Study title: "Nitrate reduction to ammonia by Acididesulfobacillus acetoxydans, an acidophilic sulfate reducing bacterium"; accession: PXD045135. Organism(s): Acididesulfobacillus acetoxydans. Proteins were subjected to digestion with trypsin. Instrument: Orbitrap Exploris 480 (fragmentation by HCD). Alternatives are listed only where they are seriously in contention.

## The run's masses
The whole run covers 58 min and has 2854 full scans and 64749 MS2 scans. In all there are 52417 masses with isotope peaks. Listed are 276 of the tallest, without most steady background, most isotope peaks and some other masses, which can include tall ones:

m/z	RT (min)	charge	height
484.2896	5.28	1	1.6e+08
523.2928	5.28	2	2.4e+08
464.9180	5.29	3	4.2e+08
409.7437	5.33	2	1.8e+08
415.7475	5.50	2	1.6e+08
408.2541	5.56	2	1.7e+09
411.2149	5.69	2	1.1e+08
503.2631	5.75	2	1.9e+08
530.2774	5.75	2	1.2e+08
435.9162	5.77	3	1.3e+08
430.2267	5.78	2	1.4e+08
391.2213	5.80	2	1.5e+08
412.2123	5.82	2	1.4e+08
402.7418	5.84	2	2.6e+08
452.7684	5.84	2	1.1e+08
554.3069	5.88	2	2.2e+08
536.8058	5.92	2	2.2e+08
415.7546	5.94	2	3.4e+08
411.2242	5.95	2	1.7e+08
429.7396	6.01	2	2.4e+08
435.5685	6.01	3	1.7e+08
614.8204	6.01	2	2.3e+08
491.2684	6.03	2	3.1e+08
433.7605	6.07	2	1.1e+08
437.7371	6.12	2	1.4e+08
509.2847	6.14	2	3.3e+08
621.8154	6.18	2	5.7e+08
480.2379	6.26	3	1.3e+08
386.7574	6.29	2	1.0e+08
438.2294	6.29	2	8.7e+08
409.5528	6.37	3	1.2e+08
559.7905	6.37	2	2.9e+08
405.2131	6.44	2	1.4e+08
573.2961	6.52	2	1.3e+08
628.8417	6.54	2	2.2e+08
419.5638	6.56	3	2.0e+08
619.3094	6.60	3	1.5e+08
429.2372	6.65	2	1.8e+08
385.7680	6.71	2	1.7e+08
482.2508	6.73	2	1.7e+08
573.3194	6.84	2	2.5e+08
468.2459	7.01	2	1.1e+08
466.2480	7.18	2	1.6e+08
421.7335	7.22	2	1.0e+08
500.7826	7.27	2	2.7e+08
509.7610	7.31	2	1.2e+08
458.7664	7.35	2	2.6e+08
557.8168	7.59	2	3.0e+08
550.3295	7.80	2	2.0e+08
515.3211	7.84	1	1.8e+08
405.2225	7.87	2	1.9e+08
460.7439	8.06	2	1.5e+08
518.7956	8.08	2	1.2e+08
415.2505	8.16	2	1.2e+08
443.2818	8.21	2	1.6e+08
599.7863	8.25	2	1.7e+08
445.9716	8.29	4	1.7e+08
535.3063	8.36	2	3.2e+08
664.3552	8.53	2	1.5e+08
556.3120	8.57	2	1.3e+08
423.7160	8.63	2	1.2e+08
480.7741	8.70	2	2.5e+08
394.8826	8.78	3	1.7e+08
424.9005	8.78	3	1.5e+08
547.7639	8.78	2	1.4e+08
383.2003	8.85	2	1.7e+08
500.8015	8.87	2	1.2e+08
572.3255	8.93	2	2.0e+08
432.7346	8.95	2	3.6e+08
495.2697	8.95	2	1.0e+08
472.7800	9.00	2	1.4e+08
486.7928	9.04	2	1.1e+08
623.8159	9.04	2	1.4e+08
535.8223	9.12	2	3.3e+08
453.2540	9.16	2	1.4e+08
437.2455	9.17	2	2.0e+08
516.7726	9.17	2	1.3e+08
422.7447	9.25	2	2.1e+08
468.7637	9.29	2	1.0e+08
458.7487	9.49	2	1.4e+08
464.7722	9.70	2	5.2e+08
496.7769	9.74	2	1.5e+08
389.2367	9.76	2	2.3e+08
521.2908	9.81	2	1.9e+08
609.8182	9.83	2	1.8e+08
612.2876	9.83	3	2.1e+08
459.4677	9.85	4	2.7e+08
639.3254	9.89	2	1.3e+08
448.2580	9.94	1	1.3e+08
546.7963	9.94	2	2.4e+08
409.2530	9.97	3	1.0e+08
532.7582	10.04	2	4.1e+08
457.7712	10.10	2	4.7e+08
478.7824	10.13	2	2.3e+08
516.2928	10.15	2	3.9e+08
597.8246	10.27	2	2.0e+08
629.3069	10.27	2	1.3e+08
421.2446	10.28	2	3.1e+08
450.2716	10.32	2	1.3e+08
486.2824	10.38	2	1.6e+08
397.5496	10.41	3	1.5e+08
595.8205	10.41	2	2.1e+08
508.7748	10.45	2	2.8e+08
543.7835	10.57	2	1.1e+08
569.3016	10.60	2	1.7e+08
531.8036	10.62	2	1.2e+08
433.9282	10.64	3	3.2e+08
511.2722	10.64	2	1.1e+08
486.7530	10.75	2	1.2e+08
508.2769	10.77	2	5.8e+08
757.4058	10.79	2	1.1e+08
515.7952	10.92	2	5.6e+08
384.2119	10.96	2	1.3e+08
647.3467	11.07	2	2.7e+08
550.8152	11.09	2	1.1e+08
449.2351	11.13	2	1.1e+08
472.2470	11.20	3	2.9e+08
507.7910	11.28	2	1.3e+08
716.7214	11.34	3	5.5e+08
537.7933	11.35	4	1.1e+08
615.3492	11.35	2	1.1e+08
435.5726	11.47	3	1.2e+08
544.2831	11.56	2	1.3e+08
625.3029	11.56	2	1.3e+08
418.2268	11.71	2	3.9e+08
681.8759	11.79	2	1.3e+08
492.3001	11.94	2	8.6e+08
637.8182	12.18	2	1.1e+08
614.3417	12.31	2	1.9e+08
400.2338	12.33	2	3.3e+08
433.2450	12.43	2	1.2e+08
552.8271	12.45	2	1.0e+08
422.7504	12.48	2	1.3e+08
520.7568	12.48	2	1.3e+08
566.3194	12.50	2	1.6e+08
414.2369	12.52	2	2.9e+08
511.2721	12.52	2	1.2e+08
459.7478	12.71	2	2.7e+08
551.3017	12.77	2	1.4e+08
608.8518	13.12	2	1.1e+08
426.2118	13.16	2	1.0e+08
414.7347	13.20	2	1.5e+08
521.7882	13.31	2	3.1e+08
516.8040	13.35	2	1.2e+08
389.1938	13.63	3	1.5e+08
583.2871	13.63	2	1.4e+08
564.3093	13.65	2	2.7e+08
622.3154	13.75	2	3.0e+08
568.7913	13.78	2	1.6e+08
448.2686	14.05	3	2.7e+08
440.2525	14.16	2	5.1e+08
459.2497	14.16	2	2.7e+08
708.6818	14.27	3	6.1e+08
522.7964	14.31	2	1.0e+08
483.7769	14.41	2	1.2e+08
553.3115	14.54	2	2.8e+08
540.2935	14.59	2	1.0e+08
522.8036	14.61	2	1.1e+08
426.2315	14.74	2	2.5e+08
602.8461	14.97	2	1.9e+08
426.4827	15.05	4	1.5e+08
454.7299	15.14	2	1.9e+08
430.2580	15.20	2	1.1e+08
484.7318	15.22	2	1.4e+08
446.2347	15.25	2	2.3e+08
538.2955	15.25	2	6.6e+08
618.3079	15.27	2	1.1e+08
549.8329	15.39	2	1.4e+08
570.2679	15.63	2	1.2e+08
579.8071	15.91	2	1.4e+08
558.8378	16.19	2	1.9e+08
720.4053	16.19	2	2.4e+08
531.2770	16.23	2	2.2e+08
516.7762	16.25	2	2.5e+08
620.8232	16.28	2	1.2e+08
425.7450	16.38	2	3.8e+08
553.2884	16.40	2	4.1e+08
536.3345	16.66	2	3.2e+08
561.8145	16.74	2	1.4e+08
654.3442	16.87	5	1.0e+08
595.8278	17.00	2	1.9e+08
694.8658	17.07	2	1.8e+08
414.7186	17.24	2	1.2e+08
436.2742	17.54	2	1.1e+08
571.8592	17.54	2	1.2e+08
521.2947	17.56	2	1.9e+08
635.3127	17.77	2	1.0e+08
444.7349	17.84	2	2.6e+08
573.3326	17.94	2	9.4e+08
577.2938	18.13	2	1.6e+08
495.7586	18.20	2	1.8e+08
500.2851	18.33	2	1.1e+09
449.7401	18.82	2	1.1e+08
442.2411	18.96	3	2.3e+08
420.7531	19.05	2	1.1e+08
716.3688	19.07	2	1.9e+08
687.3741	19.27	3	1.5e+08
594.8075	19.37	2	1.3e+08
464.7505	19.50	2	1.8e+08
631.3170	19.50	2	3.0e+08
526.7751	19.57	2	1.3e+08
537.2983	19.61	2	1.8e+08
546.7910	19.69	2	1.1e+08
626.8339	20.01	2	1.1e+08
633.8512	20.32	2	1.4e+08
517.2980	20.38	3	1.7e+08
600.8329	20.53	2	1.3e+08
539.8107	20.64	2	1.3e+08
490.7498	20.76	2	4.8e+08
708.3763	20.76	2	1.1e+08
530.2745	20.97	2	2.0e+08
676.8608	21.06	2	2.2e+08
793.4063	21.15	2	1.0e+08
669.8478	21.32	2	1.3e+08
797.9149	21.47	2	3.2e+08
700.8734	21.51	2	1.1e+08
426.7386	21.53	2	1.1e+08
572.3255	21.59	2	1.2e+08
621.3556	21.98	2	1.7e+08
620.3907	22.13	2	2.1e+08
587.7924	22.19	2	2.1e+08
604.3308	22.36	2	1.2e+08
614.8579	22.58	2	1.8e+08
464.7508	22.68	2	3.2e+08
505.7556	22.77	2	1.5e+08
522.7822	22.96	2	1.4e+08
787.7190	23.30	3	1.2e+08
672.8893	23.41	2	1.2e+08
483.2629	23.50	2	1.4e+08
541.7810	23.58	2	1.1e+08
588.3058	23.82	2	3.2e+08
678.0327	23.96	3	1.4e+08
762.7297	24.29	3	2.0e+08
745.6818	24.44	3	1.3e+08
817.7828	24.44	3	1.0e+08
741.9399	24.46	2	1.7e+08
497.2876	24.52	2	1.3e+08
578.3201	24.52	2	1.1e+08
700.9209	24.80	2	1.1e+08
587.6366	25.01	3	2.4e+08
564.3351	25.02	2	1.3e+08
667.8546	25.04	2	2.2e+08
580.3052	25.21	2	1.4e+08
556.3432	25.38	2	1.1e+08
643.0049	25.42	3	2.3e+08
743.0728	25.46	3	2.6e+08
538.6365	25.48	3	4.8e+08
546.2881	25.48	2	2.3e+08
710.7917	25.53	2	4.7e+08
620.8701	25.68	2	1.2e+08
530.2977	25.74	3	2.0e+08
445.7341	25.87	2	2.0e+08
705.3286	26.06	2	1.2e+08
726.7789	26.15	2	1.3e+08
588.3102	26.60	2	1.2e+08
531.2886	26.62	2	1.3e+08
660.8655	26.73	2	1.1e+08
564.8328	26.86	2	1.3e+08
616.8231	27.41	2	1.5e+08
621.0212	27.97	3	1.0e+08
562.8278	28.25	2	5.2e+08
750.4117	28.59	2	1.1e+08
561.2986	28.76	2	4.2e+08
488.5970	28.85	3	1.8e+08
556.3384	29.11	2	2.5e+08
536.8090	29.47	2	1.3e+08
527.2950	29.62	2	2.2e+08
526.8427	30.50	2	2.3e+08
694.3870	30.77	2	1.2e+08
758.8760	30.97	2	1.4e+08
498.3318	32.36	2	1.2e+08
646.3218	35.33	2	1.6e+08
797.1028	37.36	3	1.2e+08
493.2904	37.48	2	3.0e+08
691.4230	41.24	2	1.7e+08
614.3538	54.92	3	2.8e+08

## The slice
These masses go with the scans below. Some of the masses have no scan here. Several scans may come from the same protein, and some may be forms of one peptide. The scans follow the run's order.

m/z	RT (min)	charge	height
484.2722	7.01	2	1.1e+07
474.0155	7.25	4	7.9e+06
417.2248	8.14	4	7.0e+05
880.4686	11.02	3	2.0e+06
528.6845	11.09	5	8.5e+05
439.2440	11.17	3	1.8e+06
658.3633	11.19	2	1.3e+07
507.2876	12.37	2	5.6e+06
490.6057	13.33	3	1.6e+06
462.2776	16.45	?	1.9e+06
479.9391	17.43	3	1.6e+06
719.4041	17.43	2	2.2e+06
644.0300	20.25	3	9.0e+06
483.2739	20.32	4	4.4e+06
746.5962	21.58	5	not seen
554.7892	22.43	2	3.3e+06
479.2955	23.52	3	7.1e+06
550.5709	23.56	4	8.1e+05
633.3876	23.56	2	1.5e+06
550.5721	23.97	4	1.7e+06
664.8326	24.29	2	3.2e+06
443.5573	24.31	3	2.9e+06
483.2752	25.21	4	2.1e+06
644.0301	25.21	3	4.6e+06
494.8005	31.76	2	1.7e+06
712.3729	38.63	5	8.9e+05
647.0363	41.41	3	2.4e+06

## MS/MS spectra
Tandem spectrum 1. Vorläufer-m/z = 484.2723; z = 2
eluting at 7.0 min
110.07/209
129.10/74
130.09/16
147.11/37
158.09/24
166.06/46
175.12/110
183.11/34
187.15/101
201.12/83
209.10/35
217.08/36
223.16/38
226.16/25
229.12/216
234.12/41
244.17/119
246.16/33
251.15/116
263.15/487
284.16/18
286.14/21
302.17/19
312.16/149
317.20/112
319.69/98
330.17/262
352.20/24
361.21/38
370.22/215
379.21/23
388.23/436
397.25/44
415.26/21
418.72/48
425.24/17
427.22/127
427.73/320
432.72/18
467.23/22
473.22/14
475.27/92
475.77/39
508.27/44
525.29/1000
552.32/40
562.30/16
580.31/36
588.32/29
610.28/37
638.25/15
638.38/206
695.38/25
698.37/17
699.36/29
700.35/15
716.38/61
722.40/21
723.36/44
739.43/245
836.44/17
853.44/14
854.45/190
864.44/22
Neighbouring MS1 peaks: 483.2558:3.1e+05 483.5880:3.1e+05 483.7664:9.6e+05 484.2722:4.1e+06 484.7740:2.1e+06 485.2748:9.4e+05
Identified fragments: y1 +R 175.12; y2 +A 246.16; y3 +A 317.20; y4 +A 388.23; y5 +H 525.29; y5++ 263.15; y6 +I 638.38; y6++ 319.69; y7 +T 739.43; y7++ 370.22; y8 +D 854.45; y8++ 427.73; b2 +LD 229.12; b3 +T 330.17; b5 +IH 580.31; y1-NH3 158.09; y5-NH3 508.27; y7-H2O++ 361.21; y8-H2O 836.44; y8-H2O++ 418.72; b3-H2O 312.16; b4-H2O 425.24; b5-H2O 562.30; a2 201.12; a3 302.17; a5 552.32; parent-H2O++ 475.27; HA internal 209.10; DT internal 217.08; IH-CO internal 223.16; IH internal 251.15; TIH internal 352.20; DTIH internal 467.23; imm H 110.07
Assignment: LDTIHAAAR
P(correct): 0.99

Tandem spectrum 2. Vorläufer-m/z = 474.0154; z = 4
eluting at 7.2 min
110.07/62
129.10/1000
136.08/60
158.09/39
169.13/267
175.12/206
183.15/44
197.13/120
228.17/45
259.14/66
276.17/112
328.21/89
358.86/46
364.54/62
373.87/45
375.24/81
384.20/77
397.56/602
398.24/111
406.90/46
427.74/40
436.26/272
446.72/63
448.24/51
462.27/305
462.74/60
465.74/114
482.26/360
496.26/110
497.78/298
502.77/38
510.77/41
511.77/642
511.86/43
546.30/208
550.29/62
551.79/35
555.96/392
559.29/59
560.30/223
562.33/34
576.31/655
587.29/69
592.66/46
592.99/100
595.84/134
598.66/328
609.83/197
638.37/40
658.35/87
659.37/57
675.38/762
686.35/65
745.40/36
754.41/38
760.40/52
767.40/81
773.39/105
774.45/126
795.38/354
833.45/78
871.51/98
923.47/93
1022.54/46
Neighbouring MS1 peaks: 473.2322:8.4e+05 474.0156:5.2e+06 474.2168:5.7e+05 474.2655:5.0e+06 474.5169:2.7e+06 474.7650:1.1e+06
Identified fragments: y1 +R 175.12; y2 +T 276.17; y3 +V 375.24; y4 +S 462.27; y5 +N 576.31; y6 +V 675.38; y7 +V 774.45; y8 +P 871.51; y8++ 436.26; y13++ 754.41; y15++ +GT 833.45; y15+++ 555.96; y16+++ +K 598.66; b2 +VK 228.17; b9 1022.54; b9++ 511.77; b10++ +P 560.30; b10+++ 373.87; b11++ +V 609.83; b11+++ 406.90; b12++ +V 659.37; y1-NH3 158.09; y2-NH3 259.14; y5-NH3 559.29; y6-NH3 658.35; y8-NH3++ 427.74; y13-H2O++ 745.40; b9-H2O++ 502.77; b10-NH3++ 551.79; PV-CO internal 169.13; PV internal 197.13; imm H 110.07
Assignment: VKGTVDREHPVVNSVTR
P(correct): 0.99

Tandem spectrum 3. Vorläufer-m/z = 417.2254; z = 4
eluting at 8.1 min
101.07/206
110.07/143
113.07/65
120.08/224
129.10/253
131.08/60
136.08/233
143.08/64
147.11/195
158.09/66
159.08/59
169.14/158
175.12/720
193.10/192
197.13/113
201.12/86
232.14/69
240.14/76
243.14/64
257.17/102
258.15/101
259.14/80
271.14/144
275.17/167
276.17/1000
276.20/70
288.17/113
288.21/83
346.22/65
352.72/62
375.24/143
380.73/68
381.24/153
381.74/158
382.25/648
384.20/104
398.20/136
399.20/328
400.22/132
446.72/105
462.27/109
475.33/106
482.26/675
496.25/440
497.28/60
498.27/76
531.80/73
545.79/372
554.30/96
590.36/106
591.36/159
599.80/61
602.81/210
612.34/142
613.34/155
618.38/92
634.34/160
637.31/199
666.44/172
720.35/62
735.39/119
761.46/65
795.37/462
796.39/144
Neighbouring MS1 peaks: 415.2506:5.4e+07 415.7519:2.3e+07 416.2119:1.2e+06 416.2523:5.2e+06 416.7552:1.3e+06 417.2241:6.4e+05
Relative to scan 2, the neutral mass is about 227.16 Da lighter. Shared peaks include scan 2's y1, y2, y3 and y4. Shifted by that mass, divided by the ion's charge: scan 2's b9 to 795.37 (b7 here), b9++ to 398.20 (b7++ here), b10++ to 446.72 (b8++ here), b11++ to 496.25 (b9++ here), b12++ to 545.79 (b10++ here).
Identified fragments: y1 +R 175.12; y2 +T 276.17; y3 +V 375.24; y4 +S 462.27; b2 +GT 159.08; b3 +V 258.15; b7 795.37; b7++ 398.20; b8++ +P 446.72; b9++ +V 496.25; b10++ +V 545.79; b11++ +N 602.81; y1-NH3 158.09; y2-NH3 259.14; b3-H2O 240.14; b12-H2O++ 637.31; a2 131.08; VVNS internal 400.22; PVVNS internal 497.28; imm H 110.07
Assignment: GTVDREHPVVNSVTR
P(correct): 0.99

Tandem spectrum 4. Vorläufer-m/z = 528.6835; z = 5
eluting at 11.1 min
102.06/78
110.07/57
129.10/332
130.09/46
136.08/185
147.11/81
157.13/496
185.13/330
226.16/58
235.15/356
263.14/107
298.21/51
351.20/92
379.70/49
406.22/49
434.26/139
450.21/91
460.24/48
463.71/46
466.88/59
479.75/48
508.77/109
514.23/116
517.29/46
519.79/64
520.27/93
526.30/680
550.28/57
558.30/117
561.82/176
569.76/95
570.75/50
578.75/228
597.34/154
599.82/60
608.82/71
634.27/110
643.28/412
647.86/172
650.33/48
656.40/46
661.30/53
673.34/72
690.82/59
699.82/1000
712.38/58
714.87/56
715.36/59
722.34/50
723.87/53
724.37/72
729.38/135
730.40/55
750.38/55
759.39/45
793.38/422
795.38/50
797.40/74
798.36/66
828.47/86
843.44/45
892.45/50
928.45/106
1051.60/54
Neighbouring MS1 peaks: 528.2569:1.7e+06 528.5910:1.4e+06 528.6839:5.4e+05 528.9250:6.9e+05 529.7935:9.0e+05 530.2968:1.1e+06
Identified fragments: y1 +K 147.11; y4 +PSE 460.24; y9 1051.60; y9++ 526.30; y9+++ 351.20; y10++ +A 561.82; y11++ +A 597.34; y12++ +T 647.86; y13++ +E 712.38; b9++ 508.77; b10++ +V 558.30; b11++ +T 608.82; b11+++ 406.22; b12++ +E 673.34; b13++ +T 723.87; b14++ +A 759.39; y1-H2O 129.10; y1-NH3 130.09; b4-H2O 450.21; b11-H2O++ 599.82; b13-H2O++ 714.87; b14-H2O++ 750.38; imm E 102.06; imm H 110.07; b13-H2O++ isotope 715.36; b13++ isotope 724.37
Assignment: SDKHPKPPEVTETAAPLRPQPSEK
P(correct): 0.90

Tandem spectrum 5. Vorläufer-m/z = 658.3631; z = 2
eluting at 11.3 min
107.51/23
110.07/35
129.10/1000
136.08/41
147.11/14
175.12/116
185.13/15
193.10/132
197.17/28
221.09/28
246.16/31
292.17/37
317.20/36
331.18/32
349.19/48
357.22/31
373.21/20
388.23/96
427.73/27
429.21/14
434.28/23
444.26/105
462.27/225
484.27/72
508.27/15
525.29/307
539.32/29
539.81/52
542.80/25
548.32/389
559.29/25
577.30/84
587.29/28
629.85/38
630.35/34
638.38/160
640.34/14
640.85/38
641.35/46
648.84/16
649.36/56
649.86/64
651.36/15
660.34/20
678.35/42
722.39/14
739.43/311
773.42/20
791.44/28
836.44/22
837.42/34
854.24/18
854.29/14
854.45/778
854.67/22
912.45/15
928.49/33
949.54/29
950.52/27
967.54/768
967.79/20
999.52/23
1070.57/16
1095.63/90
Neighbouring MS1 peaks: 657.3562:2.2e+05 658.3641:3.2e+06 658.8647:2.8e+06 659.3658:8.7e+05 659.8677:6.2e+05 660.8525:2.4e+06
Against scan 1, this peptide measures about 348.18 Da heavier. The peaks in common include scan 1's y2, y3, y4, y5, y6, y7, y8 and y8++. Shifted by that mass: scan 1's b2 to 577.30 (b5 here), b3 to 678.35 (b6 here), b5 to 928.49 (b8 here).
Identified fragments: y1 +R 175.12; y2 +A 246.16; y3 +A 317.20; y4 +A 388.23; y5 +H 525.29; y6 +I 638.38; y7 +T 739.43; y8 +D 854.45; y8++ 427.73; y9 +L 967.54; y9++ 484.27; y10 +K 1095.63; y10++ 548.32; y11++ +Y 629.85; b2 +GY 221.09; b3 +K 349.19; b4 +L 462.27; b5 +D 577.30; b6 +T 678.35; b7 +I 791.44; b8 +H 928.49; b10 +AA 1070.57; y5-NH3 508.27; y7-NH3 722.39; y8-H2O 836.44; y8-NH3 837.42; y9-H2O 949.54; y9-NH3 950.52; y10-H2O++ 539.32; y10-NH3++ 539.81; b3-H2O 331.18; b4-H2O 444.26; b5-H2O 559.29; b6-H2O 660.34; b7-H2O 773.42; a2 193.10; a4 434.28; parent-H2O++ 649.36; parent-NH3++ 649.86; YK internal 292.17; KLD internal 357.22; imm H 110.07; imm Y 136.08
Assignment: GYKLDTIHAAAR
P(correct): 0.99

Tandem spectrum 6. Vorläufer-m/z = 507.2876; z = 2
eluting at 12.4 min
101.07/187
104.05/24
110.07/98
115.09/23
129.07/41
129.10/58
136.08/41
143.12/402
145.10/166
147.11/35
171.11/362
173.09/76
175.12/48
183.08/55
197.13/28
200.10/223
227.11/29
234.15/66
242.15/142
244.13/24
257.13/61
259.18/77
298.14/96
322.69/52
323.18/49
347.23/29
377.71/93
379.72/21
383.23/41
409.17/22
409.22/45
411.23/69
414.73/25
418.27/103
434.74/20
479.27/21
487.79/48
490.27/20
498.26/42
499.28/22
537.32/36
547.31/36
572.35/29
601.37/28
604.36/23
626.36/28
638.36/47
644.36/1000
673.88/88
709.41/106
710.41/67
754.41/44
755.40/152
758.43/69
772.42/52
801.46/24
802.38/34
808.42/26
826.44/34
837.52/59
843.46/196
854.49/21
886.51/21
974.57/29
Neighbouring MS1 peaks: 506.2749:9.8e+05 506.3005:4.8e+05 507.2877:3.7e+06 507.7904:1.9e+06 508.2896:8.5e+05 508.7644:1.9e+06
Identified fragments: y1 +K 147.11; y2 +S 234.15; y3 +L 347.23; y4 +A 418.27; y5 +E 547.31; y6 +P 644.36; y6++ 322.69; y7 +Q 772.42; y8 +A 843.46; b2 +GL 171.11; b3 +A 242.15; y1-H2O 129.10; y6-H2O 626.36; y7-H2O 754.41; y7-NH3 755.40; y7-H2O++ 377.71; y8-NH3 826.44; a2 143.12; AQ internal 200.10; PE internal 227.11; PEA internal 298.14; PEAL internal 411.23; imm Q 101.07
Assignment: GLAQPEALSK
P(correct): 0.99

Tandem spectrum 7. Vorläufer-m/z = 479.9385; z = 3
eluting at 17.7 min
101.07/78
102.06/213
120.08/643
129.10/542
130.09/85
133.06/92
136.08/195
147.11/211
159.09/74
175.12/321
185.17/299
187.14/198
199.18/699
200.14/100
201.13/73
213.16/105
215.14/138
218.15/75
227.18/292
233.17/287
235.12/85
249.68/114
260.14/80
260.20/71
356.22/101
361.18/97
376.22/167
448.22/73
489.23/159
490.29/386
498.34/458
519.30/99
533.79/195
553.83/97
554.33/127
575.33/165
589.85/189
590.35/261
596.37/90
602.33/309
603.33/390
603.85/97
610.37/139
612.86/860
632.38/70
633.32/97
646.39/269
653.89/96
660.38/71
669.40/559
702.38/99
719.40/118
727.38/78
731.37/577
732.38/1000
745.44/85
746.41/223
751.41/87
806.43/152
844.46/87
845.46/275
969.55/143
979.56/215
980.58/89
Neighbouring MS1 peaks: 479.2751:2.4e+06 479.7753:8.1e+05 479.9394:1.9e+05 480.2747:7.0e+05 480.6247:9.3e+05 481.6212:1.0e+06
Identified fragments: y1 +K 147.11; y2 +A 218.15; y4 +SA 376.22; y6 +TL 590.35; y8 +SE 806.43; b5 519.30; b6 +L 632.38; b7 +S 719.40; y1-H2O 129.10; y1-NH3 130.09; y2-H2O 200.14; y2-NH3 201.13; b7-NH3 702.38; b12-NH3++ 602.33; imm E 102.06; imm Y 136.08
Assignment: VKGAYLSETLSAAK
P(correct): 0.90
Probable co-eluting peptide: LLELQADR/2 at m/z 479.27, with y1 175.12; b2 227.18; b3 356.22; y3 361.18; y6 731.37; y7 844.46

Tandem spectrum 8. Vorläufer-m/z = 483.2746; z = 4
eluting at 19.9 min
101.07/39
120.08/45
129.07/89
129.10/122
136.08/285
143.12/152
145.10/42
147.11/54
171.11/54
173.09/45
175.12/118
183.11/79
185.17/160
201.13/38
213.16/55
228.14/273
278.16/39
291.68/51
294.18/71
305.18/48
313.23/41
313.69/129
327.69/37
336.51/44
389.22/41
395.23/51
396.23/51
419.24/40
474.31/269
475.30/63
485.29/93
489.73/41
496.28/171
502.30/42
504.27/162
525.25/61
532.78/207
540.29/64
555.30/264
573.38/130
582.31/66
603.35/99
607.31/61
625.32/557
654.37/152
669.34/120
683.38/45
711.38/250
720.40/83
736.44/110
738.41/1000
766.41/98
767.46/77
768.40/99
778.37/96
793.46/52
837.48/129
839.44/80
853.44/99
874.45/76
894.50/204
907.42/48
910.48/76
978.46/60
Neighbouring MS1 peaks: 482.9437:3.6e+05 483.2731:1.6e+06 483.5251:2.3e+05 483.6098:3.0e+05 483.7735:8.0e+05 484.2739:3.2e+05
Identified fragments: y1 +R 175.12; y4 +HLD 540.29; y5 +E 669.34; y6 +V 768.40; y7 +A 839.44; y8 +A 910.48; y9++ +P 504.27; y9+++ 336.51; y10++ +G 532.78; y11++ +V 582.31; b5 555.30; b5++ 278.16; b6 +V 654.37; b6++ 327.69; b7 +L 767.46
Assignment: IRGNNVLVGPAAVEHLDR
P(correct): 0.99

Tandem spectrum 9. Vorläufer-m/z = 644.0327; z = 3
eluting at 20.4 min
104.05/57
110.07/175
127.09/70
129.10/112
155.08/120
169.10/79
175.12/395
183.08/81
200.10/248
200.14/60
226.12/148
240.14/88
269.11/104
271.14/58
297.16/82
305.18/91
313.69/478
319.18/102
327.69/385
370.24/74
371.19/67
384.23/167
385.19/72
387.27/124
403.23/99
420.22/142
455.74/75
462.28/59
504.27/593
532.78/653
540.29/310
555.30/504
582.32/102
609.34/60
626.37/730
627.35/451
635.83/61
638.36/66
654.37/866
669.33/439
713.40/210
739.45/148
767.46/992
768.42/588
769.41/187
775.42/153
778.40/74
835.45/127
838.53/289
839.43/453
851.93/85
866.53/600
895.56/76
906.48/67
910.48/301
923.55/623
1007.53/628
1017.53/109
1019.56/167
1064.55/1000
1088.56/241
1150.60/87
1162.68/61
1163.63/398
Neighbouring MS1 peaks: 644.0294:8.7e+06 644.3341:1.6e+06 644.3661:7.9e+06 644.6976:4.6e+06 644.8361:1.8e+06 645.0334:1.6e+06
The same neutral mass as scan 8, in a different charge state and at about the same time. Recurring here: that scan's b7, y1, y4, y5, y8, y9++, y10++ and y11++.
Identified fragments: y1 +R 175.12; y3 +LD 403.23; y4 +H 540.29; y5 +E 669.33; y7++ +AV 420.22; y8 +A 910.48; y8++ 455.74; y9 +P 1007.53; y9++ 504.27; y10 +G 1064.55; y10++ 532.78; y11 +V 1163.63; y11++ 582.32; b5 555.30; b6 +V 654.37; b6++ 327.69; b7 +L 767.46; b7++ 384.23; b8 +V 866.53; b9 +G 923.55; b9++ 462.28; b12 +PAA 1162.68; b2-NH3++ 127.09; b6-NH3++ 319.18; a8 838.53; a9 895.56; GP internal 155.08; PA internal 169.10; GPA internal 226.12; PAA internal 240.14; GPAA internal 297.16; AAVE internal 371.19; imm H 110.07
Assignment: IRGNNVLVGPAAVEHLDR
P(correct): 0.99

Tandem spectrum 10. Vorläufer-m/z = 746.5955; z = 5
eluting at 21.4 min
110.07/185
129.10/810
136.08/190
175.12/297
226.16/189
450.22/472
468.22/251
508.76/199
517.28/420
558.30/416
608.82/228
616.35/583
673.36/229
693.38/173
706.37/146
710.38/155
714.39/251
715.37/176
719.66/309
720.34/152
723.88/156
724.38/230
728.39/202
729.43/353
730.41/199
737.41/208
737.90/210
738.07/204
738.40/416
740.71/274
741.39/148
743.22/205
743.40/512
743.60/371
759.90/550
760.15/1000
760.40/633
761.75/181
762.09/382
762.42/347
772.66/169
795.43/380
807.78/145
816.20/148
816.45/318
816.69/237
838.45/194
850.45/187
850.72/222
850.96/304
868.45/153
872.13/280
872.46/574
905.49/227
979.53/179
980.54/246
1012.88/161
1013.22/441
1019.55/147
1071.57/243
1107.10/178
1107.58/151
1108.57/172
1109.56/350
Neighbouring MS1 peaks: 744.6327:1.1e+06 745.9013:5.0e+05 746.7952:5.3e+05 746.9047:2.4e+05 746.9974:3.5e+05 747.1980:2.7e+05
Compared with scan 4, the neutral mass is about 1089.56 Da heavier. The peaks in common include that scan's b9++, b10++, b11++, b12++ and b13++. Shifted by that mass, divided by the ion's charge: scan 4's y9+++ to 714.39 (y18+++ here).
Identified fragments: y1 +R 175.12; y4 +NID 517.28; y5 +V 616.35; y6 +L 729.43; y8 +SY 979.53; y9 +E 1108.57; y18+++ 714.39; y19+++ +A 738.07; y20+++ +A 761.75; y21+++ +T 795.43; y22+++ +E 838.45; y23+++ +T 872.13; y27+++ 1012.88; b4 468.22; b6 +PK 693.38; b9++ +PPE 508.76; b10++ +V 558.30; b11++ +T 608.82; b12++ +E 673.36; b13++ +T 723.88; b29+++ 1071.57; b30+++ +N 1109.56; b4-H2O 450.22; imm H 110.07; imm Y 136.08; y19+++ isotope 738.40; y23+++ isotope 872.46; y27+++ isotope 1013.22
Assignment: SDKHPKPPEVTETAAPLRPQPSEKESYLVNIDR
P(correct): 0.99

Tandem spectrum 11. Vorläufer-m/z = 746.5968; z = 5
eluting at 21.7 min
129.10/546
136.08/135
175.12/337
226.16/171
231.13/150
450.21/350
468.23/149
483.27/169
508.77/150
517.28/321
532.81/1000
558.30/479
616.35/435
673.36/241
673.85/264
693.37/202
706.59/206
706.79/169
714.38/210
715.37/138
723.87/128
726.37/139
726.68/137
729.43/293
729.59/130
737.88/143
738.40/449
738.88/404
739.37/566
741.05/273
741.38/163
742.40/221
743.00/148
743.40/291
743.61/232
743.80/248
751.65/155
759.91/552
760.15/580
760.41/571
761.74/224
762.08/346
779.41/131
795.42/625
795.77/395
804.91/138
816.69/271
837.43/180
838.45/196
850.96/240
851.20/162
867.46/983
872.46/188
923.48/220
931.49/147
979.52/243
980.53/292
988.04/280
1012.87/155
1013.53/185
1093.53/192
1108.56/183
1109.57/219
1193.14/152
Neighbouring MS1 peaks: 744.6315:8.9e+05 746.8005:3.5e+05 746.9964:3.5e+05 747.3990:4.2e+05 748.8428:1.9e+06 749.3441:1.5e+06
Same precursor as scan 10 and at about the same time. The peaks in common include that scan's y6, y8, y9, y18+++, y20+++, y21+++, y22+++ and y27+++.
Identified fragments: y1 +R 175.12; y4 +NID 517.28; y5 +V 616.35; y6 +L 729.43; y8 +SY 979.52; y9 +E 1108.56; y18+++ 714.38; y20+++ +AA 761.74; y21+++ +T 795.42; y22+++ +E 838.45; y26+++ 980.53; y27+++ +P 1012.87; b4 468.23; b6 +PK 693.37; b9++ +PPE 508.77; b10++ +V 558.30; b12++ +TE 673.36; b13++ +T 723.87; b30+++ 1109.57; y17-H2O++ 1013.53; b4-H2O 450.21; parent-H2O^5 743.00; imm Y 136.08; b12++ isotope 673.85
Assignment: SDKHPKPPEVTETAAPLRPQPSEKESYLVNIDR
P(correct): 0.99

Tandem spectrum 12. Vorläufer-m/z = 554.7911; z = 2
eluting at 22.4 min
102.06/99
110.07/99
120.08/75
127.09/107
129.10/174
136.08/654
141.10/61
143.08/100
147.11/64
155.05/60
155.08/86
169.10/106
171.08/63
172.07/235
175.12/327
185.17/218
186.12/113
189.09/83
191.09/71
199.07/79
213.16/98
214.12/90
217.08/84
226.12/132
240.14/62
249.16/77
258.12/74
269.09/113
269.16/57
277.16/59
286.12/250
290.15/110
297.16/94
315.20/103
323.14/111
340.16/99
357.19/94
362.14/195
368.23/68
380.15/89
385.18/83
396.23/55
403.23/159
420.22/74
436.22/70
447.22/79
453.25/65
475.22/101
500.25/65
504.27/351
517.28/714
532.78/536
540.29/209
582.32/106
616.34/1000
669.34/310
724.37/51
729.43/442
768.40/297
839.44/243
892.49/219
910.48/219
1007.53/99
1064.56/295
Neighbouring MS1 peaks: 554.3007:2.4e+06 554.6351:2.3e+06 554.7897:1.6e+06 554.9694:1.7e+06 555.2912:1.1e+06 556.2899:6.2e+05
Against scan 10, this peptide measures about 2620.37 Da lighter. Recurring here: scan 10's y1, y4, y5 and y6.
Identified fragments: y1 +R 175.12; y2 +D 290.15; y3 +I 403.23; y4 +N 517.28; y5 +V 616.34; y6 +L 729.43; y7 +Y 892.49; b2 +ES 217.08; b3 +Y 380.15; y4-NH3 500.25; b2-H2O 199.07; b3-H2O 362.14; b4-H2O 475.22; a1 102.06; a2 189.09; LV-CO internal 185.17; VN-CO internal 186.12; LV internal 213.16; VN internal 214.12; YL-CO internal 249.16; YL internal 277.16; imm Y 136.08
Assignment: ESYLVNIDR
P(correct): 0.99
Probable co-eluting peptide: GNNVLVGPAAVEHLDR/3 at m/z 554.30, with b2 172.07; b3 286.12; b4 385.18; y4 540.29; y5 669.34; y6 768.40; y7 839.44; y8 910.48; y9 1007.53; y10 1064.56

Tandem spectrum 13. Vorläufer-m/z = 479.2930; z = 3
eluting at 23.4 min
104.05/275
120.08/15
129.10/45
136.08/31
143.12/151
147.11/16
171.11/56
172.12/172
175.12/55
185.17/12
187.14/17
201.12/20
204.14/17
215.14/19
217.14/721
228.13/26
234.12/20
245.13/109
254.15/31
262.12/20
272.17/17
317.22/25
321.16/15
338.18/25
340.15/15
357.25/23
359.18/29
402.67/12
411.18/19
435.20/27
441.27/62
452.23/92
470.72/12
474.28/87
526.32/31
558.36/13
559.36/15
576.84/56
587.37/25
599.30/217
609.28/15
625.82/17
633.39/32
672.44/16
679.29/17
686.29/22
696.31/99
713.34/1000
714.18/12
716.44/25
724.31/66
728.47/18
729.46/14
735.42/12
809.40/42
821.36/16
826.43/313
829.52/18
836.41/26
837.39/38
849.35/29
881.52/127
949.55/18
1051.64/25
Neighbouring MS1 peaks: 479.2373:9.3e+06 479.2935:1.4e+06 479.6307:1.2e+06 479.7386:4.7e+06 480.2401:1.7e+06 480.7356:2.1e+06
Identified fragments: y1 +K 147.11; y2 +G 204.14; y3 +I 317.22; y8 881.52; y8++ 441.27; y10 +GL 1051.64; y10++ 526.32; y11++ +T 576.84; y12++ +L 633.39; b2 +AV 171.11; y1-H2O 129.10; a2 143.12
Assignment: AVLTGLPVRPDIGK
P(correct): 0.90

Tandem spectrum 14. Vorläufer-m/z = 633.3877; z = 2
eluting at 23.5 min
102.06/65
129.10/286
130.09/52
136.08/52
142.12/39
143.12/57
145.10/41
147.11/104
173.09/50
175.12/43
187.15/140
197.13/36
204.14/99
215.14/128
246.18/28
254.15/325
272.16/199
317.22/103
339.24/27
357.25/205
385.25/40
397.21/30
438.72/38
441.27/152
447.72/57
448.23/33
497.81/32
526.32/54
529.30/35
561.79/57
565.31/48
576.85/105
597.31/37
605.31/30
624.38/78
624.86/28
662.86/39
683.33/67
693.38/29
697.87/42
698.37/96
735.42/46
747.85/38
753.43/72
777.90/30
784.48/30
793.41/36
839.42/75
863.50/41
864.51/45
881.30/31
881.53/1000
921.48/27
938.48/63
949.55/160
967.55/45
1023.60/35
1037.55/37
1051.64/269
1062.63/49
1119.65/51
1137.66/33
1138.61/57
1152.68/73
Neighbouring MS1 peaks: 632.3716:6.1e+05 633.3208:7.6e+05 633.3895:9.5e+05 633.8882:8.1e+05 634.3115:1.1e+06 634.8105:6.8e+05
Against scan 13, the neutral mass is about 170.10 Da lighter. Shared peaks include that scan's y1, y2, y3, y8, y8++, y10, y10++ and y11++.
Identified fragments: y1 +K 147.11; y2 +G 204.14; y3 +I 317.22; y5 +PD 529.30; y7 +VR 784.48; y8 +P 881.53; y8++ 441.27; y9++ +L 497.81; y10 +G 1051.64; y10++ 526.32; y11 +T 1152.68; y11++ 576.85; b2 +LT 215.14; b3 +G 272.16; b4 +L 385.25; b9 949.55; b10 +I 1062.63; b11 +G 1119.65; y1-H2O 129.10; y1-NH3 130.09; y8-H2O 863.50; b2-H2O 197.13; b3-H2O 254.15; a2 187.15; a4 357.25; parent-H2O++ 624.38; PVRPD internal 565.31; y8-H2O isotope 864.51
Assignment: LTGLPVRPDIGK
P(correct): 0.99

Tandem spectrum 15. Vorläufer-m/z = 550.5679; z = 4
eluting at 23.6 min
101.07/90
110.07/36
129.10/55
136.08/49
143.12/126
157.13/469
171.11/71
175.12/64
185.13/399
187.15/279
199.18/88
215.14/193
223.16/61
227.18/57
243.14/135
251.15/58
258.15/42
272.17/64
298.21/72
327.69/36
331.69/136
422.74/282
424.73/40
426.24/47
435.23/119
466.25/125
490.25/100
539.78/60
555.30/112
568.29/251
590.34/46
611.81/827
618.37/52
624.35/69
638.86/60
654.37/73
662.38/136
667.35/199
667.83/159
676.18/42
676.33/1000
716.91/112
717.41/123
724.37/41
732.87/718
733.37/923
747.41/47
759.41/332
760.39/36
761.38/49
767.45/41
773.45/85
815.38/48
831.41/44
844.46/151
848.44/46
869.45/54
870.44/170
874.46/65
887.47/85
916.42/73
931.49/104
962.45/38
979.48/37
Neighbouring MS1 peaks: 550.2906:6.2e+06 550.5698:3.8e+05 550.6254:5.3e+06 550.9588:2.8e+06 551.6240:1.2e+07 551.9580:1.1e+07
Against scan 9, this peptide measures about 269.17 Da heavier. Recurring here: scan 9's b5, b6, b6++, b7 and y1. Moved by the same mass, divided by the ion's charge: that scan's y8++ to 590.34 (y10++ here), y9++ to 638.86 (y11++ here), y11++ to 716.91 (y13++ here).
Identified fragments: y1 +R 175.12; y10++ 590.34; y11++ +P 638.86; y11+++ 426.24; y13++ +VG 716.91; y14++ +L 773.45; b5 555.30; b6 +V 654.37; b6++ 327.69; b7 +L 767.45; imm H 110.07; y13++ isotope 717.41
Assignment: IRGNNVLVGPAAVEHLDRLR
P(correct): 0.90
Probable co-eluting peptide: ALIESGVMADYARPR/3 at m/z 550.29, with b2 185.13; y2 272.17; b3 298.21; y5 662.38; y7 848.44; y8 979.48

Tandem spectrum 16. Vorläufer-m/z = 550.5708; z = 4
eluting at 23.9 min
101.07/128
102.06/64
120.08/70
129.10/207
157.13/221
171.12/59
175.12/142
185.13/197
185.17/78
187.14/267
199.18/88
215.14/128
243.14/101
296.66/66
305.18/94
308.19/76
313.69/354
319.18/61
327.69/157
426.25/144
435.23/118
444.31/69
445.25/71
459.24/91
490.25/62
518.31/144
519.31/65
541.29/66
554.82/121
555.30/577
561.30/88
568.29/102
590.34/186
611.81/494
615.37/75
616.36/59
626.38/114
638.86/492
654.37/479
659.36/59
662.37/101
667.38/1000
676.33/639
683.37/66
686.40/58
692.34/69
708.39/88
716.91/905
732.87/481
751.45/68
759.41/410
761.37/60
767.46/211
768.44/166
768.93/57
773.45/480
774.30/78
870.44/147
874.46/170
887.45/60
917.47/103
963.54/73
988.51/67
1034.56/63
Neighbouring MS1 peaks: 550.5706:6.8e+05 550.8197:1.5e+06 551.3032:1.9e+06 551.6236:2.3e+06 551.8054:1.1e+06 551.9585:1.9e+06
The same precursor as scan 15 and at about the same time. Shared peaks include that scan's b6++, b7, y1, y10++, y11++, y11+++, y13++ and y14++.
Identified fragments: y1 +R 175.12; y3 +RL 444.31; y9++ 554.82; y10++ +A 590.34; y11++ +P 638.86; y11+++ 426.25; y12++ +G 667.38; y12+++ 445.25; y13++ +V 716.91; y14++ +L 773.45; b5 555.30; b6 +V 654.37; b6++ 327.69; b7 +L 767.46; y13-NH3++ 708.39; b6-NH3++ 319.18; a6 626.38; imm E 102.06
Assignment: IRGNNVLVGPAAVEHLDRLR
P(correct): 0.90
Probable co-eluting peptide: LGEVRPVPDAPPFVR/3 at m/z 550.31, with b2 171.12; y4 518.31; y5 615.37; y6 686.40; b7 751.45; b9 963.54; b10 1034.56

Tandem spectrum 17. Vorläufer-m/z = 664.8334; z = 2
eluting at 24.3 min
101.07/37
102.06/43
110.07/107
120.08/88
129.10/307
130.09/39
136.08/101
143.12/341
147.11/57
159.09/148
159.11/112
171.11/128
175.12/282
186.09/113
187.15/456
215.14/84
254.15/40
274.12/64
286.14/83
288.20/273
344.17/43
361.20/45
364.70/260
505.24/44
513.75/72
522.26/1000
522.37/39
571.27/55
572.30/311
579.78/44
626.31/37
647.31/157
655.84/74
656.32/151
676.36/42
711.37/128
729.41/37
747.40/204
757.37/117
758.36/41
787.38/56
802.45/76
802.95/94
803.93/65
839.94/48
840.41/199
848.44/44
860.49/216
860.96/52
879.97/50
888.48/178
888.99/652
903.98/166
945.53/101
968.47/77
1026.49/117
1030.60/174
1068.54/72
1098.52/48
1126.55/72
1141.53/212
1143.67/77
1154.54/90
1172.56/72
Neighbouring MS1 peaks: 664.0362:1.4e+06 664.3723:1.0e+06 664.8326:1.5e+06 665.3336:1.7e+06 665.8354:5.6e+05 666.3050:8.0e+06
Identified fragments: y1 +R 175.12; y2 +W 361.20; y4 +PN 572.30; y5++ +R 364.70; y7++ +WE 522.26; y8++ +D 579.78; b2 +GI 171.11; b3 +D 286.14; b6 +WER 757.37; b8 +PN 968.47; b9 +W 1154.54; y2-NH3 344.17; y5-NH3 711.37; y6-NH3 840.41; y7-NH3 1026.49; y7-NH3++ 513.75; y8-NH3 1141.53; y8-NH3++ 571.27; a2 143.12; a9 1126.55; parent-NH3++ 656.32; imm E 102.06; imm W 159.09
Assignment: GIDWERPNWR
P(correct): 0.99

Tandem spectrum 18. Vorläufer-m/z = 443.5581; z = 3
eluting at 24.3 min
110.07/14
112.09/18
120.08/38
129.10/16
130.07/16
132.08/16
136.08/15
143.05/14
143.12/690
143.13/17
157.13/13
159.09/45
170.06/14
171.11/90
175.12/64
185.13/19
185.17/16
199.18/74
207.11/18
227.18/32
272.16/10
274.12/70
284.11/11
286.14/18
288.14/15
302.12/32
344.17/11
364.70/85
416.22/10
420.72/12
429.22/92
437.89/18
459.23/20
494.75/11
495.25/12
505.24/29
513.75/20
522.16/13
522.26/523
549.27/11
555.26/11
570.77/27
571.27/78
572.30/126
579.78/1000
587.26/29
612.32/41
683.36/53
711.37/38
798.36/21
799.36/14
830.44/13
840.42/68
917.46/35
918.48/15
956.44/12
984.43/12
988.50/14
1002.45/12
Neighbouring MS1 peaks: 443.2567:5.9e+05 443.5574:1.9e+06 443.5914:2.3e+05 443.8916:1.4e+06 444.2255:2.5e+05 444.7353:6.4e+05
Same neutral mass as scan 17, in a different charge state and at about the same time. Recurring here: scan 17's b2, b3, y1, y4, y5++, y7++ and y8++.
Identified fragments: y1 +R 175.12; y4 +PNW 572.30; y5++ +R 364.70; y6++ +E 429.22; y7++ +W 522.26; y8++ +D 579.78; b2 +GI 171.11; b3 +D 286.14; y2-NH3 344.17; y5-NH3 711.37; y6-NH3 840.42; y6-NH3++ 420.72; y7-NH3++ 513.75; y8-H2O++ 570.77; y8-NH3++ 571.27; a2 143.12; DW-CO internal 274.12; DW internal 302.12; DWER internal 587.26; imm R-NH3 112.09; imm W 159.09
Assignment: GIDWERPNWR
P(correct): 0.99
Probable co-eluting peptide: IILASFASNVHR/3 at m/z 443.26, with b2 227.18; y5 612.32; y6 683.36; y8 917.46; y9 988.50

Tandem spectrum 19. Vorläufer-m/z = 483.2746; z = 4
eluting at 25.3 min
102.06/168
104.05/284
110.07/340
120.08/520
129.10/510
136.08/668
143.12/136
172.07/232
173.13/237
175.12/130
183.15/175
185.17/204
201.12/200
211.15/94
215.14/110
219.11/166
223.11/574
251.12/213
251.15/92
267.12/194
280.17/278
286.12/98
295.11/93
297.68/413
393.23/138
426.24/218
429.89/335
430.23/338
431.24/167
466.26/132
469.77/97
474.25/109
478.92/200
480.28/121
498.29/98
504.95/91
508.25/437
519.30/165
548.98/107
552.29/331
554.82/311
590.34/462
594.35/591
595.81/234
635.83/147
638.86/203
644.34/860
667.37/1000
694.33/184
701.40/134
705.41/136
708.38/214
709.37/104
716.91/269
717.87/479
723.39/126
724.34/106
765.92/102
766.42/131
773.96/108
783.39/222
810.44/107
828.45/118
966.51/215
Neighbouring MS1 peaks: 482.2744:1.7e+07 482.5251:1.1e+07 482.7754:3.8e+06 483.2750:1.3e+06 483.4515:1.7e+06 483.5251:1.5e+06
Relative to scan 15, the neutral mass is about 269.17 Da lighter. Recurring here: that scan's y1, y10++, y11++, y11+++ and y13++.
Identified fragments: y1 +R 175.12; y4++ +DRL 280.17; y7++ +EHL 469.77; y8++ +V 519.30; y9++ +A 554.82; y10++ +A 590.34; y11++ +P 638.86; y11+++ 426.24; y12++ +G 667.37; y13++ +V 716.91; b2 +GN 172.07; b3 +N 286.12; imm E 102.06; imm H 110.07
Assignment: GNNVLVGPAAVEHLDRLR
P(correct): 0.99
Probable co-eluting peptide: LSPLSVSYMFPSHGSVEPGHRK/5 at m/z 483.25, with b2 201.12; b5 498.29; y5 594.35; y6 723.39; y9 966.51

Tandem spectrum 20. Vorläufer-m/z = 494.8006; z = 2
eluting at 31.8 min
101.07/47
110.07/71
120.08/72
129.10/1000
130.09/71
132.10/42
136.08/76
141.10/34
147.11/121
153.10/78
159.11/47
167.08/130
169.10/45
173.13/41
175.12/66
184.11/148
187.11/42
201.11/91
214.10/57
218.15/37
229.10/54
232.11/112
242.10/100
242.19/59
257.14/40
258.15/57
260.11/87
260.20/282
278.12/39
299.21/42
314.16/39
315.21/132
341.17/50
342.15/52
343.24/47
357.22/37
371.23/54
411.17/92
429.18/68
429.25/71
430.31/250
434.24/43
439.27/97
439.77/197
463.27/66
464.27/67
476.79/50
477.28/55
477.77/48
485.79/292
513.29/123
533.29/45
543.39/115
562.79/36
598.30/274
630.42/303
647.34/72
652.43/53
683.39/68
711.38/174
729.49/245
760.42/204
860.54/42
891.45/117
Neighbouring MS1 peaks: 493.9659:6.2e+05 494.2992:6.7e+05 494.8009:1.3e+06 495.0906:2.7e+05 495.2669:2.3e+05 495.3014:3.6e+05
Identified fragments: y1 +L 132.10; y2 +K 260.20; y4 +GL 430.31; y5 +L 543.39; y6 +S 630.42; y7 +V 729.49; y8 +M 860.54; b2 +QM 260.11; b8++ 429.25; y2-H2O 242.19; b2-H2O 242.10; b3-H2O 341.17; b3-NH3 342.15; b4-NH3 429.18; b6-H2O 598.30; b7-H2O 711.38; a1 101.07; a2 232.11; parent-H2O++ 485.79; SLG internal 258.15; GLK internal 299.21; VSLG internal 357.22; SLGL internal 371.23
Assignment: QMVSLGLKL
P(correct): 0.99

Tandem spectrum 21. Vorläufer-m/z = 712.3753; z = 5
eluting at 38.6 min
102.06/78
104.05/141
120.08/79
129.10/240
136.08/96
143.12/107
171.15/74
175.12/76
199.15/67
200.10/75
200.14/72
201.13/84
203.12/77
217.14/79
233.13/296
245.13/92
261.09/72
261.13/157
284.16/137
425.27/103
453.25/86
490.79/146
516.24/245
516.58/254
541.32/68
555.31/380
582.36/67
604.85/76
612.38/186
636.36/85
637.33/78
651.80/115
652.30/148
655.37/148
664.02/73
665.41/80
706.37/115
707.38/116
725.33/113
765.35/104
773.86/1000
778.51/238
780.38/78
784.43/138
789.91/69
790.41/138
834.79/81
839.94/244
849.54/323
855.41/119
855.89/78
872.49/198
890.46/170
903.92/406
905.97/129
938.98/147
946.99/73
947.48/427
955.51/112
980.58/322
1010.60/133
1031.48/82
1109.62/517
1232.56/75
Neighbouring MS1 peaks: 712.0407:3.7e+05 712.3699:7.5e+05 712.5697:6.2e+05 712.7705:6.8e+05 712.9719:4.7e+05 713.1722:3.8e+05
Identified fragments: y1 +R 175.12; y5 652.30; y6 +Q 780.38; y8 +NH 1031.48; y8++ 516.24; y11++ +AAE 651.80; y12++ +F 725.33; y13++ +P 773.86; y14++ +Y 855.41; y15++ +P 903.92; b3 +AGA 200.10; b9 784.43; y13-NH3++ 765.35; b6-H2O 453.25; PSV internal 284.16; imm E 102.06; imm M 104.05; imm F 120.08; imm Y 136.08
Assignment: AGAASLAELMAAGKPSVLIPYPFAAENHQEYNAR
P(correct): 0.90

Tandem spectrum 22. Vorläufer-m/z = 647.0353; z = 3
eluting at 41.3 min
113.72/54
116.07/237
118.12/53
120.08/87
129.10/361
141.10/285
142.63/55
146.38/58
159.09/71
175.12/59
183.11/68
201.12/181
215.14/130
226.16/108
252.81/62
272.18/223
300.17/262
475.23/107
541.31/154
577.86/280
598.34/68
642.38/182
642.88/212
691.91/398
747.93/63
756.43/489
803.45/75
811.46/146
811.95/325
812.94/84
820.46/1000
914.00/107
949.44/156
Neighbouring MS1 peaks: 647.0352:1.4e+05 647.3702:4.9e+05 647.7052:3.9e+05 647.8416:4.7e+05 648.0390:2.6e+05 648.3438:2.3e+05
Identified fragments: y1 +R 175.12; y11++ 577.86; y12++ +E 642.38; y13++ +V 691.91; y14++ +E 756.43; y15++ +Q 820.46; b2 +LW 300.17; y14-NH3++ 747.93; y15-H2O++ 811.46; y15-NH3++ 811.95; a2 272.18; imm W 159.09; y12++ isotope 642.88
Assignment: LWQEVEGLLADRALLGR
P(correct): 0.90

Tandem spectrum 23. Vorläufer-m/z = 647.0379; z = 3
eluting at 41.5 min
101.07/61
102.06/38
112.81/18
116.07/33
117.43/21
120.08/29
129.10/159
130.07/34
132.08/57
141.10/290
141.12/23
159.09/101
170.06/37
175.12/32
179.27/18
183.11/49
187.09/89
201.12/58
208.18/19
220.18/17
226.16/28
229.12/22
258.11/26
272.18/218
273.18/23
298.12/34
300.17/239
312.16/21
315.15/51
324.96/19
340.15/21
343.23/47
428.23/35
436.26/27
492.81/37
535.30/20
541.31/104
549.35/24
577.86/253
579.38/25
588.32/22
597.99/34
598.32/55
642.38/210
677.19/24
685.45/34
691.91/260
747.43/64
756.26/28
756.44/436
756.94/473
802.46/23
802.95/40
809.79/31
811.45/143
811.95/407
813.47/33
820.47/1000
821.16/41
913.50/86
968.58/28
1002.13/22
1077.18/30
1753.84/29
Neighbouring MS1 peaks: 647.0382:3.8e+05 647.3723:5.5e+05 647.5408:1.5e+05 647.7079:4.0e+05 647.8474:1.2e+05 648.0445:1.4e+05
The same precursor as scan 22 and at about the same time. Shared peaks include that scan's b2, y1, y11++, y12++, y13++, y14++ and y15++.
Identified fragments: y1 +R 175.12; y6 685.45; y6++ 343.23; y8++ +AD 436.26; y9++ +L 492.81; y10++ +L 549.35; y11++ +G 577.86; y12++ +E 642.38; y13++ +V 691.91; y14++ +E 756.44; y15++ +Q 820.47; y16++ +W 913.50; b2 +LW 300.17; b3 +Q 428.23; y14-H2O++ 747.43; y15-H2O++ 811.45; y15-NH3++ 811.95; a2 272.18; EV-CO internal 201.12; EV internal 229.12; QE internal 258.11; WQ internal 315.15; imm Q 101.07; imm E 102.06; imm W 159.09; y14++ isotope 756.94
Assignment: LWQEVEGLLADRALLGR
P(correct): 0.99

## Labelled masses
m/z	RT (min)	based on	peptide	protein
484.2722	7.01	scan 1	LDTIHAAAR	NADPH-dependent FMN reductase (A0A8S0W6Y0)
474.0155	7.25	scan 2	VKGTVDREHPVVNSVTR	NADH-quinone oxidoreductase (A0A8S0WHH3)
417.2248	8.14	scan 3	GTVDREHPVVNSVTR	NADH-quinone oxidoreductase (A0A8S0WHH3)
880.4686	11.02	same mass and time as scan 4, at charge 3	SDKHPKPPEVTETAAPLRPQPSEK	Uncharacterized protein (A0A8S0XAB8)
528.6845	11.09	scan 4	SDKHPKPPEVTETAAPLRPQPSEK	Uncharacterized protein (A0A8S0XAB8)
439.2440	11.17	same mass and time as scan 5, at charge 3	GYKLDTIHAAAR	NADPH-dependent FMN reductase (A0A8S0W6Y0)
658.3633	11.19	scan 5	GYKLDTIHAAAR	NADPH-dependent FMN reductase (A0A8S0W6Y0)
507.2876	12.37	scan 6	GLAQPEALSK	murG
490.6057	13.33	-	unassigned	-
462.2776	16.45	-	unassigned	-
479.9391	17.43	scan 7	VKGAYLSETLSAAK	NADH-quinone oxidoreductase (A0A8S0WHH3)
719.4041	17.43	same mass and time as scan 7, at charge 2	VKGAYLSETLSAAK	NADH-quinone oxidoreductase (A0A8S0WHH3)
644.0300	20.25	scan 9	IRGNNVLVGPAAVEHLDR	Uncharacterized protein (A0A8S0XAB8)
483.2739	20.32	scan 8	IRGNNVLVGPAAVEHLDR	Uncharacterized protein (A0A8S0XAB8)
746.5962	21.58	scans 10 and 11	SDKHPKPPEVTETAAPLRPQPSEKESYLVNIDR	Uncharacterized protein (A0A8S0XAB8)
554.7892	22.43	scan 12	ESYLVNIDR	Uncharacterized protein (A0A8S0XAB8)
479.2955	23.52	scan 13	AVLTGLPVRPDIGK	murG
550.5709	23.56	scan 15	IRGNNVLVGPAAVEHLDRLR	Uncharacterized protein (A0A8S0XAB8)
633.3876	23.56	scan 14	LTGLPVRPDIGK	murG
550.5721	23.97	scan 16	IRGNNVLVGPAAVEHLDRLR	Uncharacterized protein (A0A8S0XAB8)
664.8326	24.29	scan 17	GIDWERPNWR	murG
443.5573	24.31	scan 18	GIDWERPNWR	murG
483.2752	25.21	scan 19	GNNVLVGPAAVEHLDRLR	Uncharacterized protein (A0A8S0XAB8)
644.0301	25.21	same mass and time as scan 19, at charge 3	GNNVLVGPAAVEHLDRLR	Uncharacterized protein (A0A8S0XAB8)
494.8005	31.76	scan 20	QMVSLGLKL	NADPH-dependent FMN reductase (A0A8S0W6Y0)
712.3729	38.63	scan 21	AGAASLAELMAAGKPSVLIPYPFAAENHQEYNAR	murG
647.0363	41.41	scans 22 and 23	LWQEVEGLLADRALLGR	murG

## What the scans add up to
- Scans 1, 5 and 20: 3 peptides of NADPH-dependent FMN reductase (DEACI_0881, A0A8S0W6Y0). These scans cover residues 165-185 of its 185 residues.
- Scans 2, 3 and 7: 3 peptides of NADH-quinone oxidoreductase (DEACI_0889, A0A8S0WHH3). These scans cover residues 33-46 and 85-101 of its 163 residues.
- Scans 4, 8, 9, 10, 11, 12, 15, 16 and 19: 6 peptides of Uncharacterized protein (DEACI_0292, A0A8S0XAB8). These scans cover residues 132-184 of its 220 residues.
- Scans 6, 13, 14, 17, 18, 21, 22 and 23: 6 peptides of UDP-N-acetylglucosamine--N-acetylmuramyl-(pentapeptide) pyrophosphoryl-undecaprenol N-acetylglucosamine transferase (murG, A0A8S0W573). These scans cover residues 158-171, 241-250, 272-305, 326-342 and 349-358 of its 369 residues.